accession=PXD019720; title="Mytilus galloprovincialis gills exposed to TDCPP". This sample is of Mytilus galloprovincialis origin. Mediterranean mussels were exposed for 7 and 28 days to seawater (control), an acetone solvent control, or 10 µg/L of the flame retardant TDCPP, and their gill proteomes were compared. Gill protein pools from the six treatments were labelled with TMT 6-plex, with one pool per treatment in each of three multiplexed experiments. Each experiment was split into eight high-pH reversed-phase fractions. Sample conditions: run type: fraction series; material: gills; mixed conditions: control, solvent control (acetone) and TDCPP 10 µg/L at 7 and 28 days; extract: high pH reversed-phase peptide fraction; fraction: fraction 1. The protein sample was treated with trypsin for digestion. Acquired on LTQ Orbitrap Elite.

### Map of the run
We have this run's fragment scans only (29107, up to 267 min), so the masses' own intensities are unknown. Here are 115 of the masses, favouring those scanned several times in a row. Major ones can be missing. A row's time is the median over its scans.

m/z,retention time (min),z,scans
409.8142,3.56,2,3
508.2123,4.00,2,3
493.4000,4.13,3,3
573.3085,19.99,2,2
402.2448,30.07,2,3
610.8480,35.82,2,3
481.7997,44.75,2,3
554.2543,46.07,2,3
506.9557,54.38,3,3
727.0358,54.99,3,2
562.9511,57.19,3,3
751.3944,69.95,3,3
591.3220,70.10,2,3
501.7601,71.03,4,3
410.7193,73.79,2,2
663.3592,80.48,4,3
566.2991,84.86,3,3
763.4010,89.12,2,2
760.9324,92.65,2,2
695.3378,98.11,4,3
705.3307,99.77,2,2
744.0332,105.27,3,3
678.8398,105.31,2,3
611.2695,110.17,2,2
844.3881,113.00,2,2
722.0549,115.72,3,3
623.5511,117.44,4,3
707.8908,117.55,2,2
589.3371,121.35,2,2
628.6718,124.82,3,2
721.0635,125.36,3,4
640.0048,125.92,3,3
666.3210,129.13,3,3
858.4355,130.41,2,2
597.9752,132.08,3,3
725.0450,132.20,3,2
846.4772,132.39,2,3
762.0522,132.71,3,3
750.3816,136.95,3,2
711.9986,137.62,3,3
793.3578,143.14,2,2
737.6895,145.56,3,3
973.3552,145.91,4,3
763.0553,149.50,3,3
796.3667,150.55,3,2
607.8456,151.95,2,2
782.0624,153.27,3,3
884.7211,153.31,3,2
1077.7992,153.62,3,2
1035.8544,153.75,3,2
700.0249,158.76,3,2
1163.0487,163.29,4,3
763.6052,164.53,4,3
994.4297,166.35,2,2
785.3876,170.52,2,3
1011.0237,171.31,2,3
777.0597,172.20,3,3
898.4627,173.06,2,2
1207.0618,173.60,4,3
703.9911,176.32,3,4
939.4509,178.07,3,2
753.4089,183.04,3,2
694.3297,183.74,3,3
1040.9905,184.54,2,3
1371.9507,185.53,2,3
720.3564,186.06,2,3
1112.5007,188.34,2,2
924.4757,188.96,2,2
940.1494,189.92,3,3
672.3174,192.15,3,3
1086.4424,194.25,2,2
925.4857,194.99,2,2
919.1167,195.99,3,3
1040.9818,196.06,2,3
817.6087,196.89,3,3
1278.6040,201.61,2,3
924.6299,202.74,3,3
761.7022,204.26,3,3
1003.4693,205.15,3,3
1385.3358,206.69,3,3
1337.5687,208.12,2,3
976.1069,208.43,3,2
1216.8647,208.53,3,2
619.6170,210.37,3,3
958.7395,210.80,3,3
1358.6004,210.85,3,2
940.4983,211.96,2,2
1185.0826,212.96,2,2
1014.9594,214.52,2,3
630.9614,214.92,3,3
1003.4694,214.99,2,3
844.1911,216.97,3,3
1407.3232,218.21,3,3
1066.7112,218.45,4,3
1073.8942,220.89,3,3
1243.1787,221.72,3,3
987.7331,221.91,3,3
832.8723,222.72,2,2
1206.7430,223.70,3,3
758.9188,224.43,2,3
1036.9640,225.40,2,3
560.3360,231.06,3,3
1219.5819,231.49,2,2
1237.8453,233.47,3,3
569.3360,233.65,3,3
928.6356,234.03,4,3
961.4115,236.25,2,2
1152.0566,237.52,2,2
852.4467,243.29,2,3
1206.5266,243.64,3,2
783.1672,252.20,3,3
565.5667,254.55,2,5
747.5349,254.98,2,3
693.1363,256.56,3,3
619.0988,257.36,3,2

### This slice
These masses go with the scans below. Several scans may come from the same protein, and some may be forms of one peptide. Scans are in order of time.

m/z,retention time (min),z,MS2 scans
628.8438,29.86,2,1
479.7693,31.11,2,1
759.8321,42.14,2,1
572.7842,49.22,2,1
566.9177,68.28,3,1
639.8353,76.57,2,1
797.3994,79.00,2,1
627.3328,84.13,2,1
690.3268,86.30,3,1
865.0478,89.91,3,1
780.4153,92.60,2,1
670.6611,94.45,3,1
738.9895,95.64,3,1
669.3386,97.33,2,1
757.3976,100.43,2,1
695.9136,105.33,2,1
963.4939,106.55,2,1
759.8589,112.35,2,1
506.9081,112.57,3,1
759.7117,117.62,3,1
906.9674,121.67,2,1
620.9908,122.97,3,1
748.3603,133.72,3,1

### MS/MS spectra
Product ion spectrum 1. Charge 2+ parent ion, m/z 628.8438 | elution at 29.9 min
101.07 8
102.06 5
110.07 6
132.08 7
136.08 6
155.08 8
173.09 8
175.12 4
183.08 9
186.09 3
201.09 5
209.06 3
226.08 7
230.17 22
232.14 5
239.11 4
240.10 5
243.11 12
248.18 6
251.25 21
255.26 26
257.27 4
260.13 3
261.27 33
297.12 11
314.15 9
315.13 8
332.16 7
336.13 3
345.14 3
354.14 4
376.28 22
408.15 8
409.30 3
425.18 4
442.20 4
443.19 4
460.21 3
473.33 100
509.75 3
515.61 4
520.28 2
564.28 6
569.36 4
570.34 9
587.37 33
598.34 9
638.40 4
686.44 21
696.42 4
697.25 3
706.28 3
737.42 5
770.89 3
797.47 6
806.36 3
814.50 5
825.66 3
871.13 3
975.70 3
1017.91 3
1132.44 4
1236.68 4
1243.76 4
Suggested sequence: EANQQVNPK[TMT6plex] - 0.99
Protein: RNA helicase (MGAL_10B000957, A0A8B6EXN2)
Identified fragments:
376.28,y_1
473.33,y_2
587.37,y_3
686.44,y_4
814.50,y_5
201.09,b_2
315.13,b_3
443.19,b_4
569.36,y_3-H2O
570.34,y_3-NH3
797.47,y_5-NH3
183.08,b_2-H2O
297.12,b_3-H2O
425.18,b_4-H2O
102.06,a_1
173.09,a_2
186.09,internal-AN
243.11,internal-NQ
314.15,internal-ANQ
442.20,internal-ANQQ
101.07,imm Q
230.17,tag ion

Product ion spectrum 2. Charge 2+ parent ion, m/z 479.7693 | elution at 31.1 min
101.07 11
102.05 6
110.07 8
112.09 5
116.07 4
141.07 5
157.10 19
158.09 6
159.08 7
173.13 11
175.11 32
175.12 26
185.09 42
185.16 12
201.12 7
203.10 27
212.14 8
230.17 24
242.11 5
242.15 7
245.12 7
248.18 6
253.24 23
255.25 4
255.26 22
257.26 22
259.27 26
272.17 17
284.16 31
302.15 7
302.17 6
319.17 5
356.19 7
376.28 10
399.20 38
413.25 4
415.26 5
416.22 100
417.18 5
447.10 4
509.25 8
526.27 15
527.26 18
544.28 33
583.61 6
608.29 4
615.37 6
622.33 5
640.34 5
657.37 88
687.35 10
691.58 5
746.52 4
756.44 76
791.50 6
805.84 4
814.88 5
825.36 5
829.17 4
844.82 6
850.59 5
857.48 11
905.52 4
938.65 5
Suggested sequence: TTVLQPGSR - 0.99
Protein: Laminin, beta 1 (MGAL_10B068290, A0A8B6D042)
Identified fragments:
175.12,y_1
319.17,y_3
416.22,y_4
544.28,y_5
657.37,y_6
756.44,y_7
857.48,y_8
203.10,b_2
302.17,b_3
415.26,b_4
158.09,y_1-NH3
245.12,y_2-NH3
302.15,y_3-NH3
399.20,y_4-NH3
526.27,y_5-H2O
527.26,y_5-NH3
640.34,y_6-NH3
185.09,b_2-H2O
284.16,b_3-H2O
175.11,a_2
173.13,internal-TV-CO
201.12,internal-TV
242.11,internal-PGS
242.15,internal-LQ
101.07,imm Q
112.09,imm R-NH3

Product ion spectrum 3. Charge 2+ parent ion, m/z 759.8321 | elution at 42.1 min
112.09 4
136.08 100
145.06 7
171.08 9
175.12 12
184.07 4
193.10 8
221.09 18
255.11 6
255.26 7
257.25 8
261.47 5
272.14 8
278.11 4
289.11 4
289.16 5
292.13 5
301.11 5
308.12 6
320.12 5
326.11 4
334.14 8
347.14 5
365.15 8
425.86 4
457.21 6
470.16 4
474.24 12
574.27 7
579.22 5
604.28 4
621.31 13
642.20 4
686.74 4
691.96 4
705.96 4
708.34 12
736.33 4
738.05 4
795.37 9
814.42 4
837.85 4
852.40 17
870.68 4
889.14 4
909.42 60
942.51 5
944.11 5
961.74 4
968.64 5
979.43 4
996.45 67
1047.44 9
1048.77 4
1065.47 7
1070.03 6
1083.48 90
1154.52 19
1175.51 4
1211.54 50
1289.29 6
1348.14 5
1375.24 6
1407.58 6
Suggested sequence: SGYGASSGGSSFGGANR - 0.99
Protein: RNA helicase (MGAL_10B000957, A0A8B6EXN2)
Identified fragments:
175.12,y_1
289.16,y_2
474.24,y_5
621.31,y_6
708.34,y_7
795.37,y_8
852.40,y_9
909.42,y_10
996.45,y_11
1083.48,y_12
1154.52,y_13
1211.54,y_14
145.06,b_2
308.12,b_3
365.15,b_4
272.14,y_2-NH3
457.21,y_5-NH3
604.28,y_6-NH3
979.43,y_11-NH3
1065.47,y_12-H2O
347.14,b_4-H2O
193.10,internal-GY-CO
221.09,internal-GY
278.11,internal-GYG
289.11,internal-SSGG
292.13,internal-YGA
112.09,imm R-NH3
136.08,imm Y

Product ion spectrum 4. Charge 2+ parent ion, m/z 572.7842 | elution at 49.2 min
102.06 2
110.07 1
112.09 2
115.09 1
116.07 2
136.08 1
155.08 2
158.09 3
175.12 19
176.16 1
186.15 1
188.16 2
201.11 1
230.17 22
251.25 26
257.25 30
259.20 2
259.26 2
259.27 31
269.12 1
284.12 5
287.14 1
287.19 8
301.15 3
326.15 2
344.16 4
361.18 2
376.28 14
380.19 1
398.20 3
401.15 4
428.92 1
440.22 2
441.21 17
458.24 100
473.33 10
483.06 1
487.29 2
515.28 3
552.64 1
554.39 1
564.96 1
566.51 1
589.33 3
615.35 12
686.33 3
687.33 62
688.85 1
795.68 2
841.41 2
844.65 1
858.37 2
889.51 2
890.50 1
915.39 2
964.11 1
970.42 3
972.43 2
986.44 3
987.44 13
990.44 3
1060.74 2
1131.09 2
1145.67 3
Suggested sequence: [TMT6plex]-GPMGDPGER - 0.99
Protein: Collagen, type IX, alpha (MGAL_10B012587, A0A8B6GDL1)
Identified fragments:
175.12,y_1
361.18,y_3
458.24,y_4
287.14,y_5^2+
858.37,y_8
287.19,b_1
515.28,b_3
687.33,b_5
841.41,b_7
158.09,y_1-NH3
344.16,y_3-NH3
440.22,y_4-H2O
441.21,y_4-NH3
259.20,a_1
487.29,a_3
155.08,internal-PG
284.12,internal-PGE
401.15,internal-PMGD
102.06,imm E
112.09,imm R-NH3
230.17,tag ion

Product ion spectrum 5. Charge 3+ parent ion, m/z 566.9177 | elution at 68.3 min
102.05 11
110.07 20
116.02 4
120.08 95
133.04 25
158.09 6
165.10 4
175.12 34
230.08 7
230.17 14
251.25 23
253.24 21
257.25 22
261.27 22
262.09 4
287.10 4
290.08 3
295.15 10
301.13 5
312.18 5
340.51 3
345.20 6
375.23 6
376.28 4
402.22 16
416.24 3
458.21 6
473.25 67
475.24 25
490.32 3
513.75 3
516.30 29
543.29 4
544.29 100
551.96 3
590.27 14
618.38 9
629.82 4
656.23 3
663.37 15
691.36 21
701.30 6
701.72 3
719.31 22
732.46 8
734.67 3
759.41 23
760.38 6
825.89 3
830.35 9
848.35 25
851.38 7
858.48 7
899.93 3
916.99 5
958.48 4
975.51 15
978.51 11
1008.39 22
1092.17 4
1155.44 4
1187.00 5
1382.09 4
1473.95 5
Suggested sequence: [TMT6plex]-DGAAFC[Carbamidomethyl]EEDYHR - 0.99
Protein: LIM zinc-binding domain-containing protein (MGAL_10B092248A, A0A8B6FBW2)
Identified fragments:
175.12,y_1
312.18,y_2
475.24,y_3
590.27,y_4
719.31,y_5
848.35,y_6
1008.39,y_7
1155.44,y_8
345.20,b_1
402.22,b_2
473.25,b_3
544.29,b_4
691.36,b_5
851.38,b_6
158.09,y_1-NH3
295.15,y_2-NH3
458.21,y_3-NH3
701.30,y_5-H2O
830.35,y_6-H2O
516.30,a_4
663.37,a_5
262.09,internal-C[Carbamidomethyl]E-CO
290.08,internal-C[Carbamidomethyl]E
301.13,internal-YH
102.05,imm E
110.07,imm H
120.08,imm F
133.04,imm C(cam)
230.17,tag ion

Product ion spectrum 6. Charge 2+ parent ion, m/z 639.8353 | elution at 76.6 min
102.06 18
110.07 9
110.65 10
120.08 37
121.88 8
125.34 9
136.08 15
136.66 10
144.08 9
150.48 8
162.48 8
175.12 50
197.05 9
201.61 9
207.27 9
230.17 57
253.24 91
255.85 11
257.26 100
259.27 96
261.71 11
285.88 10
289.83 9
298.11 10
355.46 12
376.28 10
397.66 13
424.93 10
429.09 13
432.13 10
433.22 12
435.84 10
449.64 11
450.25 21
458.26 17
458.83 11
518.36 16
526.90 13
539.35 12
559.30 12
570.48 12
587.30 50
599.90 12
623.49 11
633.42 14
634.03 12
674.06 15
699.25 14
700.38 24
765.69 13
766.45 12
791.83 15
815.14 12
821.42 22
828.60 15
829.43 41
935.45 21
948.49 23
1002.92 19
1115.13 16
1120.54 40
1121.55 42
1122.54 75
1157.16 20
Suggested sequence: [TMT6plex]-NNELEFQR - 0.98
Protein: 5'-3' exoribonuclease (MGAL_10B029655, A0A8B6HRC5)
Identified fragments:
175.12,y_1
450.25,y_3
821.42,y_6
935.45,y_7
458.26,b_2
587.30,b_3
700.38,b_4
829.43,b_5
433.22,y_3-NH3
559.30,a_3
102.06,imm E
120.08,imm F
230.17,tag ion

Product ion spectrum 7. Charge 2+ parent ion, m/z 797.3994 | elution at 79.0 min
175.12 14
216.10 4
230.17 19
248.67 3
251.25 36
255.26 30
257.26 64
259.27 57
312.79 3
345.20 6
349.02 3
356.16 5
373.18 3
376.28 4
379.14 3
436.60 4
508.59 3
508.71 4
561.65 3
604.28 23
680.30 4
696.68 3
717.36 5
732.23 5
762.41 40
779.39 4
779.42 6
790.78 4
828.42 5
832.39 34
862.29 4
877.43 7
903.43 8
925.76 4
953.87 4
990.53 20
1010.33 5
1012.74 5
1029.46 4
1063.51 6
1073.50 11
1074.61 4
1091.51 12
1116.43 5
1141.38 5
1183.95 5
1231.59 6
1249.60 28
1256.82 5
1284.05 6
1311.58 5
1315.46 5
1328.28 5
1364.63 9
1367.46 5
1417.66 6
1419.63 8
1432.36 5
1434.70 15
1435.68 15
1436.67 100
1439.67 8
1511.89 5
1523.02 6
Suggested sequence: [TMT6plex]-DGSDIDASTISQR - 0.99
Protein: Uncharacterized protein (MGAL_10B084801, A0A8B6H9L4)
Identified fragments:
175.12,y_1
762.41,y_7
877.43,y_8
990.53,y_9
1249.60,y_12
345.20,b_1
604.28,b_4
717.36,b_5
832.39,b_6
903.43,b_7
1091.51,b_9
373.18,y_3-NH3
1231.59,y_12-H2O
1073.50,b_9-H2O
1063.51,a_9
230.17,tag ion

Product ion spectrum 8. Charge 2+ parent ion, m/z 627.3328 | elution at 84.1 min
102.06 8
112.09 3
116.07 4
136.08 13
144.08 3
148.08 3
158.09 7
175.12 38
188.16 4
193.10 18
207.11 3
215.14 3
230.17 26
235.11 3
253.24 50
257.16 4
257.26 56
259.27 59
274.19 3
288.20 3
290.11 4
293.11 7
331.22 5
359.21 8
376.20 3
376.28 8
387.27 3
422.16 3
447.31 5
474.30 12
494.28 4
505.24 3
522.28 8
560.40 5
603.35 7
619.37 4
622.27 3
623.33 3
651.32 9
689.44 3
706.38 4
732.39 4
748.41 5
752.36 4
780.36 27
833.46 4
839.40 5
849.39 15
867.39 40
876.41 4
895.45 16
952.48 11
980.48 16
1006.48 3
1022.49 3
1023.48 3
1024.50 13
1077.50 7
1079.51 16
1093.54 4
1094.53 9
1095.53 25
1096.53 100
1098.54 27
Suggested sequence: [TMT6plex]-EYEESLVR - 0.99
Protein: Dynein light intermediate chain (MGAL_10B033588, A0A8B6F4T0)
Identified fragments:
175.12,y_1
274.19,y_2
387.27,y_3
474.30,y_4
603.35,y_5
732.39,y_6
895.45,y_7
359.21,b_1
522.28,b_2
651.32,b_3
780.36,b_4
867.39,b_5
980.48,b_6
158.09,y_1-NH3
257.16,y_2-NH3
849.39,b_5-H2O
331.22,a_1
494.28,a_2
623.33,a_3
752.36,a_4
839.40,a_5
952.48,a_6
422.16,internal-YEE
102.06,imm E
112.09,imm R-NH3
136.08,imm Y
230.17,tag ion

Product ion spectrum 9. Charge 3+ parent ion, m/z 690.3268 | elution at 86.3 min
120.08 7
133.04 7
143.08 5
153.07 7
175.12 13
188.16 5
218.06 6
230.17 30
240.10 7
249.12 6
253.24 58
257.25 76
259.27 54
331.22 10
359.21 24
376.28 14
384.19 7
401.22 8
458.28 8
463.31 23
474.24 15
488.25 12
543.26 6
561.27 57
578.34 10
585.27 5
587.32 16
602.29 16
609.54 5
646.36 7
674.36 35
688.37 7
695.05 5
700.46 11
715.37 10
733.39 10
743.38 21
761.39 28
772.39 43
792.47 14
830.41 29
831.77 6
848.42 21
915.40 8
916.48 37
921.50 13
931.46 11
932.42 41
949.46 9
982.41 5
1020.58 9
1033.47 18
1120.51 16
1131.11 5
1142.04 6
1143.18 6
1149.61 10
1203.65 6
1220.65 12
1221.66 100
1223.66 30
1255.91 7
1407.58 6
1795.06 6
Suggested sequence: [TMT6plex]-EDSLSSTSTC[Carbamidomethyl]GLNSPER - 0.99
Protein: Laminin, beta 1 (MGAL_10B068290, A0A8B6D042)
Identified fragments:
175.12,y_1
401.22,y_3
488.25,y_4
602.29,y_5
715.37,y_6
772.39,y_7
932.42,y_8
1033.47,y_9
1120.51,y_10
359.21,b_1
474.24,b_2
561.27,b_3
674.36,b_4
761.39,b_5
848.42,b_6
949.46,b_7
384.19,y_3-NH3
585.27,y_5-NH3
915.40,y_8-NH3
543.26,b_3-H2O
743.38,b_5-H2O
830.41,b_6-H2O
931.46,b_7-H2O
331.22,a_1
646.36,a_4
733.39,a_5
218.06,internal-C[Carbamidomethyl]G
133.04,imm C(cam)
230.17,tag ion

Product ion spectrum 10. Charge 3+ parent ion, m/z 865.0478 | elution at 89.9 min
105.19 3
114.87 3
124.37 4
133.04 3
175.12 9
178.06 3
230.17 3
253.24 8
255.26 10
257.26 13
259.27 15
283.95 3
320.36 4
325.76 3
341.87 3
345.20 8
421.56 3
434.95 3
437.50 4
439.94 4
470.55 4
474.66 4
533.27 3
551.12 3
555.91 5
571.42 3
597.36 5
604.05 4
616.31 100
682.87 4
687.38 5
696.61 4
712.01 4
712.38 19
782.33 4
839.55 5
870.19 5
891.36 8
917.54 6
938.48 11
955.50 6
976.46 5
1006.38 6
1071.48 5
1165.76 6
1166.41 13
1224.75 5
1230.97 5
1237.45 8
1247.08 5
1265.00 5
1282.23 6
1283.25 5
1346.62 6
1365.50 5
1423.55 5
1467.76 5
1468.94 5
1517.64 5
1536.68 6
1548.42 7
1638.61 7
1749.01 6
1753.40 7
Suggested sequence: [TMT6plex]-DIRDPEIC[Carbamidomethyl]QAC[Carbamidomethyl]DC[Carbamidomethyl]DPAGSER - 0.90
Protein: Laminin, beta 1 (MGAL_10B068290, A0A8B6D042)
Identified fragments:
175.12,y_1
616.31,y_6
891.36,y_8
1006.38,y_9
1166.41,y_10
1237.45,y_11
1365.50,y_12
1638.61,y_14
345.20,b_1
955.50,b_6
597.36,b_3-NH3
712.38,b_4-NH3
938.48,b_6-NH3
551.12,internal-C[Carbamidomethyl]DC[Carbamidomethyl]D
133.04,imm C(cam)
230.17,tag ion

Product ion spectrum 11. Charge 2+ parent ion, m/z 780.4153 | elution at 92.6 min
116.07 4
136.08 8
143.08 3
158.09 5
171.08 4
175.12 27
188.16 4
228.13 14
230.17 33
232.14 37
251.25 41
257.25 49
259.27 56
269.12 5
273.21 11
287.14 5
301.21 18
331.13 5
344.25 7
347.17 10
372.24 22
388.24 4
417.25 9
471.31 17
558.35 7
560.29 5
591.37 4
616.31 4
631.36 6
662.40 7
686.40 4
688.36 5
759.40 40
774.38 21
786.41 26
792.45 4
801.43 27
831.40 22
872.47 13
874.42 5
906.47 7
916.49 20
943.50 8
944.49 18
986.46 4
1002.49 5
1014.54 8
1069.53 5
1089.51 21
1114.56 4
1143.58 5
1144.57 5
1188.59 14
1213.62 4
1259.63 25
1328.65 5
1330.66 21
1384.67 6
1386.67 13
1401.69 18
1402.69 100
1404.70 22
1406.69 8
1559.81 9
Suggested sequence: [TMT6plex]-AAVSQDAAAELER - 0.99
Protein: Dynein light intermediate chain (MGAL_10B033588, A0A8B6F4T0)
Identified fragments:
175.12,y_1
417.25,y_3
688.36,y_6
759.40,y_7
874.42,y_8
1002.49,y_9
1089.51,y_10
1188.59,y_11
1259.63,y_12
301.21,b_1
372.24,b_2
471.31,b_3
558.35,b_4
686.40,b_5
801.43,b_6
872.47,b_7
943.50,b_8
1014.54,b_9
1143.58,b_10
158.09,y_1-NH3
287.14,y_2-NH3
273.21,a_1
344.25,a_2
331.13,internal-SQD
230.17,tag ion

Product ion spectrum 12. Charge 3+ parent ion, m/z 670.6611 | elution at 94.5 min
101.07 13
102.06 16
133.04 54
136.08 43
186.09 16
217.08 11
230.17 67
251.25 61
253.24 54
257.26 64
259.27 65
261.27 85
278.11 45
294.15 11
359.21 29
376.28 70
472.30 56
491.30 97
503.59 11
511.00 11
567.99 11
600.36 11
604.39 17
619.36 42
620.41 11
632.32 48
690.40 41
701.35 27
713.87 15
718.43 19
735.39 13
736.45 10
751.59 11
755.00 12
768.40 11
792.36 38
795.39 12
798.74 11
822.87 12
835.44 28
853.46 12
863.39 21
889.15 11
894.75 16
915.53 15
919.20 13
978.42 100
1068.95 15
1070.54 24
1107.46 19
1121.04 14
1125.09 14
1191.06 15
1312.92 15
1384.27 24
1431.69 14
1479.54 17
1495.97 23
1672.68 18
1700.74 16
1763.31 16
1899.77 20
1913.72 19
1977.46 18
Suggested sequence: [TMT6plex]-EIC[Carbamidomethyl]C[Carbamidomethyl]ADEGQNLDK[TMT6plex] - 0.99
Protein: Tumor necrosis factor ligand superfamily member 10 (MGAL_10B073140, A0A8B6DWZ2)
Identified fragments:
376.28,y_1
491.30,y_2
604.39,y_3
718.43,y_4
359.21,b_1
472.30,b_2
632.32,b_3
792.36,b_4
863.39,b_5
978.42,b_6
1107.46,b_7
101.07,imm Q
102.06,imm E
133.04,imm C(cam)
230.17,tag ion

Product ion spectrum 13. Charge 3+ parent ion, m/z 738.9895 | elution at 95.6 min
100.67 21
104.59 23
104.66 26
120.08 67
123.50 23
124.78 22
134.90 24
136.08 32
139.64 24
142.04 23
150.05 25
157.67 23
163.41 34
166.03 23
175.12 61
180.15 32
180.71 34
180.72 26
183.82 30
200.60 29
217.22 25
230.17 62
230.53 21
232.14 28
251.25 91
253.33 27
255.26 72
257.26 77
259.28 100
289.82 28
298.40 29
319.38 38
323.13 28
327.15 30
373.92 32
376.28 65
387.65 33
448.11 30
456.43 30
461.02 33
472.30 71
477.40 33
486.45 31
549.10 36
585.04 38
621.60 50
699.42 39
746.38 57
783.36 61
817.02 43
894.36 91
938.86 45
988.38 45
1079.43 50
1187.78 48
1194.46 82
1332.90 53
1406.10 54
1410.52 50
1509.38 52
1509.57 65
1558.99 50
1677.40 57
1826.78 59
Suggested sequence: [TMT6plex]-IEC[Carbamidomethyl]NQFDGQC[Carbamidomethyl]DC[Carbamidomethyl]VQGR - 0.90
Protein: Laminin, beta 1 (MGAL_10B068290, A0A8B6D042)
Identified fragments:
175.12,y_1
232.14,y_2
894.36,y_7
1079.43,y_9
1194.46,y_10
472.30,b_2
746.38,b_4
120.08,imm F
230.17,tag ion

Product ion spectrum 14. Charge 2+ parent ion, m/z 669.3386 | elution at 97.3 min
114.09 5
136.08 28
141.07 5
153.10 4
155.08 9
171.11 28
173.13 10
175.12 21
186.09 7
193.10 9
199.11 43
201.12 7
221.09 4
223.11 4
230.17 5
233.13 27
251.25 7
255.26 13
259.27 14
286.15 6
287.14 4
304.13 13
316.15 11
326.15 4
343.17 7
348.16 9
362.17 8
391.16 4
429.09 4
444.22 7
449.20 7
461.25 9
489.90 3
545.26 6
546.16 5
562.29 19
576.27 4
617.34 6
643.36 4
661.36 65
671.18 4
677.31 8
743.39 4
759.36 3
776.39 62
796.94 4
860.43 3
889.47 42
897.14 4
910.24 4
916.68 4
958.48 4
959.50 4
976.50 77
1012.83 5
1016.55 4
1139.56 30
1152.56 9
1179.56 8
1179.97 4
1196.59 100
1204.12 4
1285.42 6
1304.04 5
Suggested sequence: DFVVTAADTATAR - 0.30
Protein: Proteasome subunit beta (MGAL_10B071292, A0A8B6CK07), if the peptide is right
Identified fragments:
175.12,y_1
776.39,y_8
976.50,y_10
362.17,b_3
562.29,b_5
759.36,y_8-NH3

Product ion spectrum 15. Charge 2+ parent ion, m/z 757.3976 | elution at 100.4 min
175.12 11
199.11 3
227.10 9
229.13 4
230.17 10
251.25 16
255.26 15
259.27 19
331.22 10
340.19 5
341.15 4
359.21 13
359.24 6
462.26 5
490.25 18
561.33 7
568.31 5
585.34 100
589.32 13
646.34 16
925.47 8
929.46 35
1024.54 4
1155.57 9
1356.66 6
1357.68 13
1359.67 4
Suggested sequence: [TMT6plex]-EMVGPADPEIAR - 0.99
Protein: Nucleoside-diphosphate kinase (MGAL_10B068071, A0A8B6C6M3)
Identified fragments:
175.12,y_1
359.24,y_3
585.34,y_5
925.47,y_9
1024.54,y_10
359.21,b_1
490.25,b_2
589.32,b_3
646.34,b_4
929.46,b_7
229.13,y_2-NH3
568.31,y_5-NH3
331.22,a_1
462.26,a_2
561.33,a_3
199.11,internal-PE-CO
227.10,internal-PE
340.19,internal-PEI
341.15,internal-GPAD
230.17,tag ion

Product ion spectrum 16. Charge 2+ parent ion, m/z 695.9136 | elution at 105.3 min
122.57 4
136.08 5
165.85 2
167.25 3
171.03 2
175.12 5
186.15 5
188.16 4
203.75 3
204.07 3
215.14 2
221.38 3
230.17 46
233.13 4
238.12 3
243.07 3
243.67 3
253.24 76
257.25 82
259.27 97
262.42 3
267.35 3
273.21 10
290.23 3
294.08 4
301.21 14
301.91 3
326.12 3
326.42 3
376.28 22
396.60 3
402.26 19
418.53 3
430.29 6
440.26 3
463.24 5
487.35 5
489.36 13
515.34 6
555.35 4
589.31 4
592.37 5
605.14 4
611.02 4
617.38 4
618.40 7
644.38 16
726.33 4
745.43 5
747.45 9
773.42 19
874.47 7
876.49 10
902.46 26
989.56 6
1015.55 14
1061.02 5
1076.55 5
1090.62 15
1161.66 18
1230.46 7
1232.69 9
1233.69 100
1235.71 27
Suggested sequence: [TMT6plex]-ATLEEEIK[TMT6plex] - 0.99
Protein: Prefoldin subunit 4 (MGAL_10B009946, A0A8B6GKW9)
Identified fragments:
376.28,y_1
489.36,y_2
618.40,y_3
747.45,y_4
876.49,y_5
1090.62,y_7
301.21,b_1
402.26,b_2
515.34,b_3
644.38,b_4
773.42,b_5
902.46,b_6
1015.55,b_7
273.21,a_1
487.35,a_3
745.43,a_5
874.47,a_6
230.17,tag ion

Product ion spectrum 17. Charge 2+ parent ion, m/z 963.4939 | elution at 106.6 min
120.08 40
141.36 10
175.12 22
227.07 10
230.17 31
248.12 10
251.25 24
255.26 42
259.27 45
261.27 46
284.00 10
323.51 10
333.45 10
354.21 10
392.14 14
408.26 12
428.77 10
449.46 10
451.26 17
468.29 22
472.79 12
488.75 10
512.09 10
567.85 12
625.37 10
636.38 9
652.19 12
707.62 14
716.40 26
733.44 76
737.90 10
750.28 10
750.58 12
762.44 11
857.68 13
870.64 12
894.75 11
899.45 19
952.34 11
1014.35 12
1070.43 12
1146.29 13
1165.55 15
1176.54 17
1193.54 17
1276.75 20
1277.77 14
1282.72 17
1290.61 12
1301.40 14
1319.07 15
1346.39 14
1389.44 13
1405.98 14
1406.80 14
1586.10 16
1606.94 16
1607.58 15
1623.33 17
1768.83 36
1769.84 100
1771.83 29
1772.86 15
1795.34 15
Suggested sequence: [Acetyl]-SDFEEGEK[TMT6plex]PPAPPVR - 0.90
Protein: non-specific serine/threonine protein kinase (MGAL_10B034159, A0A8B6E2E6)
Identified fragments:
175.12,y_1
468.29,y_4
636.38,y_6
733.44,y_7
1276.75,y_10
392.14,b_3
1193.54,b_8
1290.61,b_9
354.21,y_3-NH3
451.26,y_4-NH3
716.40,y_7-NH3
227.07,b_2-H2O
1176.54,b_8-NH3
1165.55,a_8
120.08,imm F
230.17,tag ion

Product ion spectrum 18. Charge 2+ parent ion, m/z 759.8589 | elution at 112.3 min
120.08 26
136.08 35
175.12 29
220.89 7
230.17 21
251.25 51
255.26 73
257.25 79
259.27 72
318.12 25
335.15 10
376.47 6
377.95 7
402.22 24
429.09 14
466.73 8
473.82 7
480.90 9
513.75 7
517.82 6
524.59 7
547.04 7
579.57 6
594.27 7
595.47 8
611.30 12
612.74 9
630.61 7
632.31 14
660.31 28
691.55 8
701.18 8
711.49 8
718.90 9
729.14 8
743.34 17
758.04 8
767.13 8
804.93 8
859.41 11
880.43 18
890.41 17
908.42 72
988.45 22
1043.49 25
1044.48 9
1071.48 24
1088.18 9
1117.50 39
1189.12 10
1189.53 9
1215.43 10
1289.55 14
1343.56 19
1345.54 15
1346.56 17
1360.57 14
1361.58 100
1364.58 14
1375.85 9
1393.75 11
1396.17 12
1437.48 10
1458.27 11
Suggested sequence: [TMT6plex]-GDEETFYLC[Carbamidomethyl]R - 0.99
Protein: Uncharacterized protein (MGAL_10B081404, A0A8B6EUJ0)
Identified fragments:
175.12,y_1
335.15,y_2
611.30,y_4
859.41,y_6
988.45,y_7
1117.50,y_8
402.22,b_2
660.31,b_4
908.42,b_6
1071.48,b_7
318.12,y_2-NH3
594.27,y_4-NH3
743.34,b_5-H2O
890.41,b_6-H2O
632.31,a_4
880.43,a_6
1043.49,a_7
120.08,imm F
136.08,imm Y
230.17,tag ion

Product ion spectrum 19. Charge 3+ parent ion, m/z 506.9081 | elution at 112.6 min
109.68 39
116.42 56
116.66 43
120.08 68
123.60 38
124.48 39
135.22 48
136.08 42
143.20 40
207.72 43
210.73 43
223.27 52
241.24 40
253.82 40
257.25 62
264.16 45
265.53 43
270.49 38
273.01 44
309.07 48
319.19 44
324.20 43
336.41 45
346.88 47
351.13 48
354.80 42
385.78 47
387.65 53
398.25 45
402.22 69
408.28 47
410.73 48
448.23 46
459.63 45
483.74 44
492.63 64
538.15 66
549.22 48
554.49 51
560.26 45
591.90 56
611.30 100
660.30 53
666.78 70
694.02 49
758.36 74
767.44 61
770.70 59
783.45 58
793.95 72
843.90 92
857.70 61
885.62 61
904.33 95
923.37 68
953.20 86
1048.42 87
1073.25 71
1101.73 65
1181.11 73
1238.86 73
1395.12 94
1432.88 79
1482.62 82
Same neutral mass as scan 18, at another charge and at about the same time. Shared peaks include that scan's b_2, b_4 and y_4.
Suggested sequence: [TMT6plex]-GDEETFYLC[Carbamidomethyl]R - 0.90
Protein: Uncharacterized protein (MGAL_10B081404, A0A8B6EUJ0)
Identified fragments:
448.23,y_3
611.30,y_4
758.36,y_5
402.22,b_2
660.30,b_4
120.08,imm F
136.08,imm Y

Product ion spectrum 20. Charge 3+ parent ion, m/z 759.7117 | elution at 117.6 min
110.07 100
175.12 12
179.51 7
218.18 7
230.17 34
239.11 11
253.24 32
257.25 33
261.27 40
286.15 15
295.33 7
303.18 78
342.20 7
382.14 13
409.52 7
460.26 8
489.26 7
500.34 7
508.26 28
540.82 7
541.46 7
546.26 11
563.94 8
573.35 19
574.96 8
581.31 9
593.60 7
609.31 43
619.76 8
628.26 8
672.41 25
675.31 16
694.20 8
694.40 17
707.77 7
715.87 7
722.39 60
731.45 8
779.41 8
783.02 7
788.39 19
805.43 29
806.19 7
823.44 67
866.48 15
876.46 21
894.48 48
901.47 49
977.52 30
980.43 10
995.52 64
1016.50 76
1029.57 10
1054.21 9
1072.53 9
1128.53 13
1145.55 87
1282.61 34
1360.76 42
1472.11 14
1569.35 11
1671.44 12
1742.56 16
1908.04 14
Suggested sequence: [TMT6plex]-YDTLTATHEDLLEQDQR - 0.99
Protein: DUF4200 domain-containing protein (MGAL_10B065704, A0A8B6HP77)
Identified fragments:
175.12,y_1
303.18,y_2
546.26,y_4
675.31,y_5
788.39,y_6
901.47,y_7
1016.50,y_8
1145.55,y_9
1282.61,y_10
508.26,b_2
609.31,b_3
722.39,b_4
823.44,b_5
894.48,b_6
995.52,b_7
286.15,y_2-NH3
805.43,b_5-H2O
876.46,b_6-H2O
977.52,b_7-H2O
581.31,a_3
694.40,a_4
866.48,a_6
239.11,internal-TH
342.20,internal-DLL
382.14,internal-HED
110.07,imm H
230.17,tag ion

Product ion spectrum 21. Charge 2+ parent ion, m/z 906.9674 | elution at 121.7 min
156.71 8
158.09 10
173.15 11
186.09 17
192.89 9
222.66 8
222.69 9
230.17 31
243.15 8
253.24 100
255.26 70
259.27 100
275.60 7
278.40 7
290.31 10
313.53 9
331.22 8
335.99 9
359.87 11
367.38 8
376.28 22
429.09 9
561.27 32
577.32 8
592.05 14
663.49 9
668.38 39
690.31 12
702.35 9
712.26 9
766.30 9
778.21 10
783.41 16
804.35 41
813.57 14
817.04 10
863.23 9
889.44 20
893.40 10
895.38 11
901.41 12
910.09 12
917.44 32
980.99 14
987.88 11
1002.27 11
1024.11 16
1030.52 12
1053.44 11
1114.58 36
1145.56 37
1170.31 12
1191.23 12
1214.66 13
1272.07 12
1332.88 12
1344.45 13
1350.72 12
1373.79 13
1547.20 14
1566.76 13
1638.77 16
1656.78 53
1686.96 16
Suggested sequence: [TMT6plex]-TDDENIIDYEK[TMT6plex] - 0.99
Protein: Calmodulin (MGAL_10B060266, A0A8B6C2H4)
Identified fragments:
376.28,y_1
668.38,y_3
783.41,y_4
331.22,b_1
561.27,b_3
690.31,b_4
804.35,b_5
917.44,b_6
1030.52,b_7
1145.56,b_8
889.44,a_6
230.17,tag ion

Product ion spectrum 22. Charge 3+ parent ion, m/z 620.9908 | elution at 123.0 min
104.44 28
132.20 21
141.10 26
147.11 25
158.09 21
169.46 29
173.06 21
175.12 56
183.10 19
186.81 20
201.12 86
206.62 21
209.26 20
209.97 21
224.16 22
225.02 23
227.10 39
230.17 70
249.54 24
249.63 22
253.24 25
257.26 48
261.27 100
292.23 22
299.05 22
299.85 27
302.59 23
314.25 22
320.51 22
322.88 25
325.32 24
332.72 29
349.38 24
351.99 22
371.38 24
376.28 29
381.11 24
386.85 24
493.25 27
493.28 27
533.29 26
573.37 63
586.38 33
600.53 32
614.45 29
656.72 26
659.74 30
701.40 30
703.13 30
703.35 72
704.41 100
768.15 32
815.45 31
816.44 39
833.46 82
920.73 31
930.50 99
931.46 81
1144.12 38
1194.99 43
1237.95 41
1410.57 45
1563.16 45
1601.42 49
Suggested sequence: DIK[TMT6plex]DDDPEMTAIIR - 0.99
Protein: Glycine hydroxymethyltransferase (MGAL_10B012135, A0A8B6D5N5)
Identified fragments:
175.12,y_1
573.37,y_5
704.41,y_6
833.46,y_7
930.50,y_8
586.38,b_3
701.40,b_4
816.44,b_5
931.46,b_6
158.09,y_1-NH3
815.45,y_7-H2O
201.12,a_2
703.35,internal-K[TMT6plex]DDD
230.17,tag ion

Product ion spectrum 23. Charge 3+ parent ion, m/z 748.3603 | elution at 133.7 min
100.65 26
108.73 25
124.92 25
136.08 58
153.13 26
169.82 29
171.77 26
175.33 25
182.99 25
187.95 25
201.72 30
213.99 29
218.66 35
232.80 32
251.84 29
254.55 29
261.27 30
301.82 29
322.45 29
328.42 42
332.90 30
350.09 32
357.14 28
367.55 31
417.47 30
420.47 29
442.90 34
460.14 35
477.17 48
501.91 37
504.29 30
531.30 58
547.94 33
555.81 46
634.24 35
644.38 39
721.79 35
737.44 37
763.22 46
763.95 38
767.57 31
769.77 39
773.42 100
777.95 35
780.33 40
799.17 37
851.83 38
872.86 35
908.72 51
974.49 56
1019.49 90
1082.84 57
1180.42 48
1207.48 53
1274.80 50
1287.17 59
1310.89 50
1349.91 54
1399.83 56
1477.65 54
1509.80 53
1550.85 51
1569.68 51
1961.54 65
Suggested sequence: [TMT6plex]-ATELEMDYSPTASQLDSR - 0.90
Protein: Laminin, beta 1 (MGAL_10B068290, A0A8B6D042)
Identified fragments:
974.49,y_9
531.30,b_3
644.38,b_4
773.42,b_5
1019.49,b_7
136.08,imm Y

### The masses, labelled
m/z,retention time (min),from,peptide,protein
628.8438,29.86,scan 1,EANQQVNPK[TMT6plex],RNA helicase (A0A8B6EXN2)
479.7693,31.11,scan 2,TTVLQPGSR,"Laminin, beta 1 (A0A8B6D042)"
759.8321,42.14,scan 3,SGYGASSGGSSFGGANR,RNA helicase (A0A8B6EXN2)
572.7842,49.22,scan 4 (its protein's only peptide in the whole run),[TMT6plex]-GPMGDPGER,"Collagen, type IX, alpha (A0A8B6GDL1) (rests on one peptide)"
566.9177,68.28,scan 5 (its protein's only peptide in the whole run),[TMT6plex]-DGAAFC[Carbamidomethyl]EEDYHR,LIM zinc-binding domain-containing protein (A0A8B6FBW2) (rests on one peptide)
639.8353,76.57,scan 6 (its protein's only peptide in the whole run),[TMT6plex]-NNELEFQR,5'-3' exoribonuclease (A0A8B6HRC5) (rests on one peptide)
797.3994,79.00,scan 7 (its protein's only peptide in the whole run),[TMT6plex]-DGSDIDASTISQR,Uncharacterized protein (A0A8B6H9L4) (rests on one peptide)
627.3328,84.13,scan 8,[TMT6plex]-EYEESLVR,Dynein light intermediate chain (A0A8B6F4T0)
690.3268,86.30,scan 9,[TMT6plex]-EDSLSSTSTC[Carbamidomethyl]GLNSPER,"Laminin, beta 1 (A0A8B6D042)"
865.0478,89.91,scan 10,[TMT6plex]-DIRDPEIC[Carbamidomethyl]QAC[Carbamidomethyl]DC[Carbamidomethyl]DPAGSER,"Laminin, beta 1 (A0A8B6D042)"
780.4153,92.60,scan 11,[TMT6plex]-AAVSQDAAAELER,Dynein light intermediate chain (A0A8B6F4T0)
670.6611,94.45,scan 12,[TMT6plex]-EIC[Carbamidomethyl]C[Carbamidomethyl]ADEGQNLDK[TMT6plex],Tumor necrosis factor ligand superfamily member 10 (A0A8B6DWZ2)
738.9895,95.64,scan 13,[TMT6plex]-IEC[Carbamidomethyl]NQFDGQC[Carbamidomethyl]DC[Carbamidomethyl]VQGR,"Laminin, beta 1 (A0A8B6D042)"
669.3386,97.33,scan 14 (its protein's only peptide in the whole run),DFVVTAADTATAR (only a guess),"Proteasome subunit beta (A0A8B6CK07), if the peptide is right (rests on one peptide)"
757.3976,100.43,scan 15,[TMT6plex]-EMVGPADPEIAR,Nucleoside-diphosphate kinase (A0A8B6C6M3)
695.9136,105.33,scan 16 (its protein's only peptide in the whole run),[TMT6plex]-ATLEEEIK[TMT6plex],Prefoldin subunit 4 (A0A8B6GKW9) (rests on one peptide)
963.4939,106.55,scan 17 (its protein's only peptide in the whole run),[Acetyl]-SDFEEGEK[TMT6plex]PPAPPVR,non-specific serine/threonine protein kinase (A0A8B6E2E6) (rests on one peptide)
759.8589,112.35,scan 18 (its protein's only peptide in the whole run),[TMT6plex]-GDEETFYLC[Carbamidomethyl]R,Uncharacterized protein (A0A8B6EUJ0) (rests on one peptide)
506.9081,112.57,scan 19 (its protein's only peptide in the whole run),[TMT6plex]-GDEETFYLC[Carbamidomethyl]R,Uncharacterized protein (A0A8B6EUJ0) (rests on one peptide)
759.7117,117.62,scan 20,[TMT6plex]-YDTLTATHEDLLEQDQR,DUF4200 domain-containing protein (A0A8B6HP77)
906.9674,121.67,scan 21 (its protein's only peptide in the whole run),[TMT6plex]-TDDENIIDYEK[TMT6plex],Calmodulin (A0A8B6C2H4) (rests on one peptide)
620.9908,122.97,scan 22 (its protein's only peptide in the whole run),DIK[TMT6plex]DDDPEMTAIIR,Glycine hydroxymethyltransferase (A0A8B6D5N5) (rests on one peptide)
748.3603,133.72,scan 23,[TMT6plex]-ATELEMDYSPTASQLDSR,"Laminin, beta 1 (A0A8B6D042)"

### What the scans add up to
- Scans 1 and 3: 2 peptides of RNA helicase (MGAL_10B000957, A0A8B6EXN2). These scans cover residues 508-516 and 583-599 of its 731 residues.
- Scans 2, 9, 10, 13 and 23: 5 peptides of Laminin, beta 1 (MGAL_10B068290, A0A8B6D042). These scans cover residues 48-64, 384-403, 648-656, 1077-1092 and 1665-1682 of its 1761 residues.
- Scans 8 and 11: 2 peptides of Dynein light intermediate chain (MGAL_10B033588, A0A8B6F4T0). These scans cover residues 147-154 and 460-472 of its 481 residues.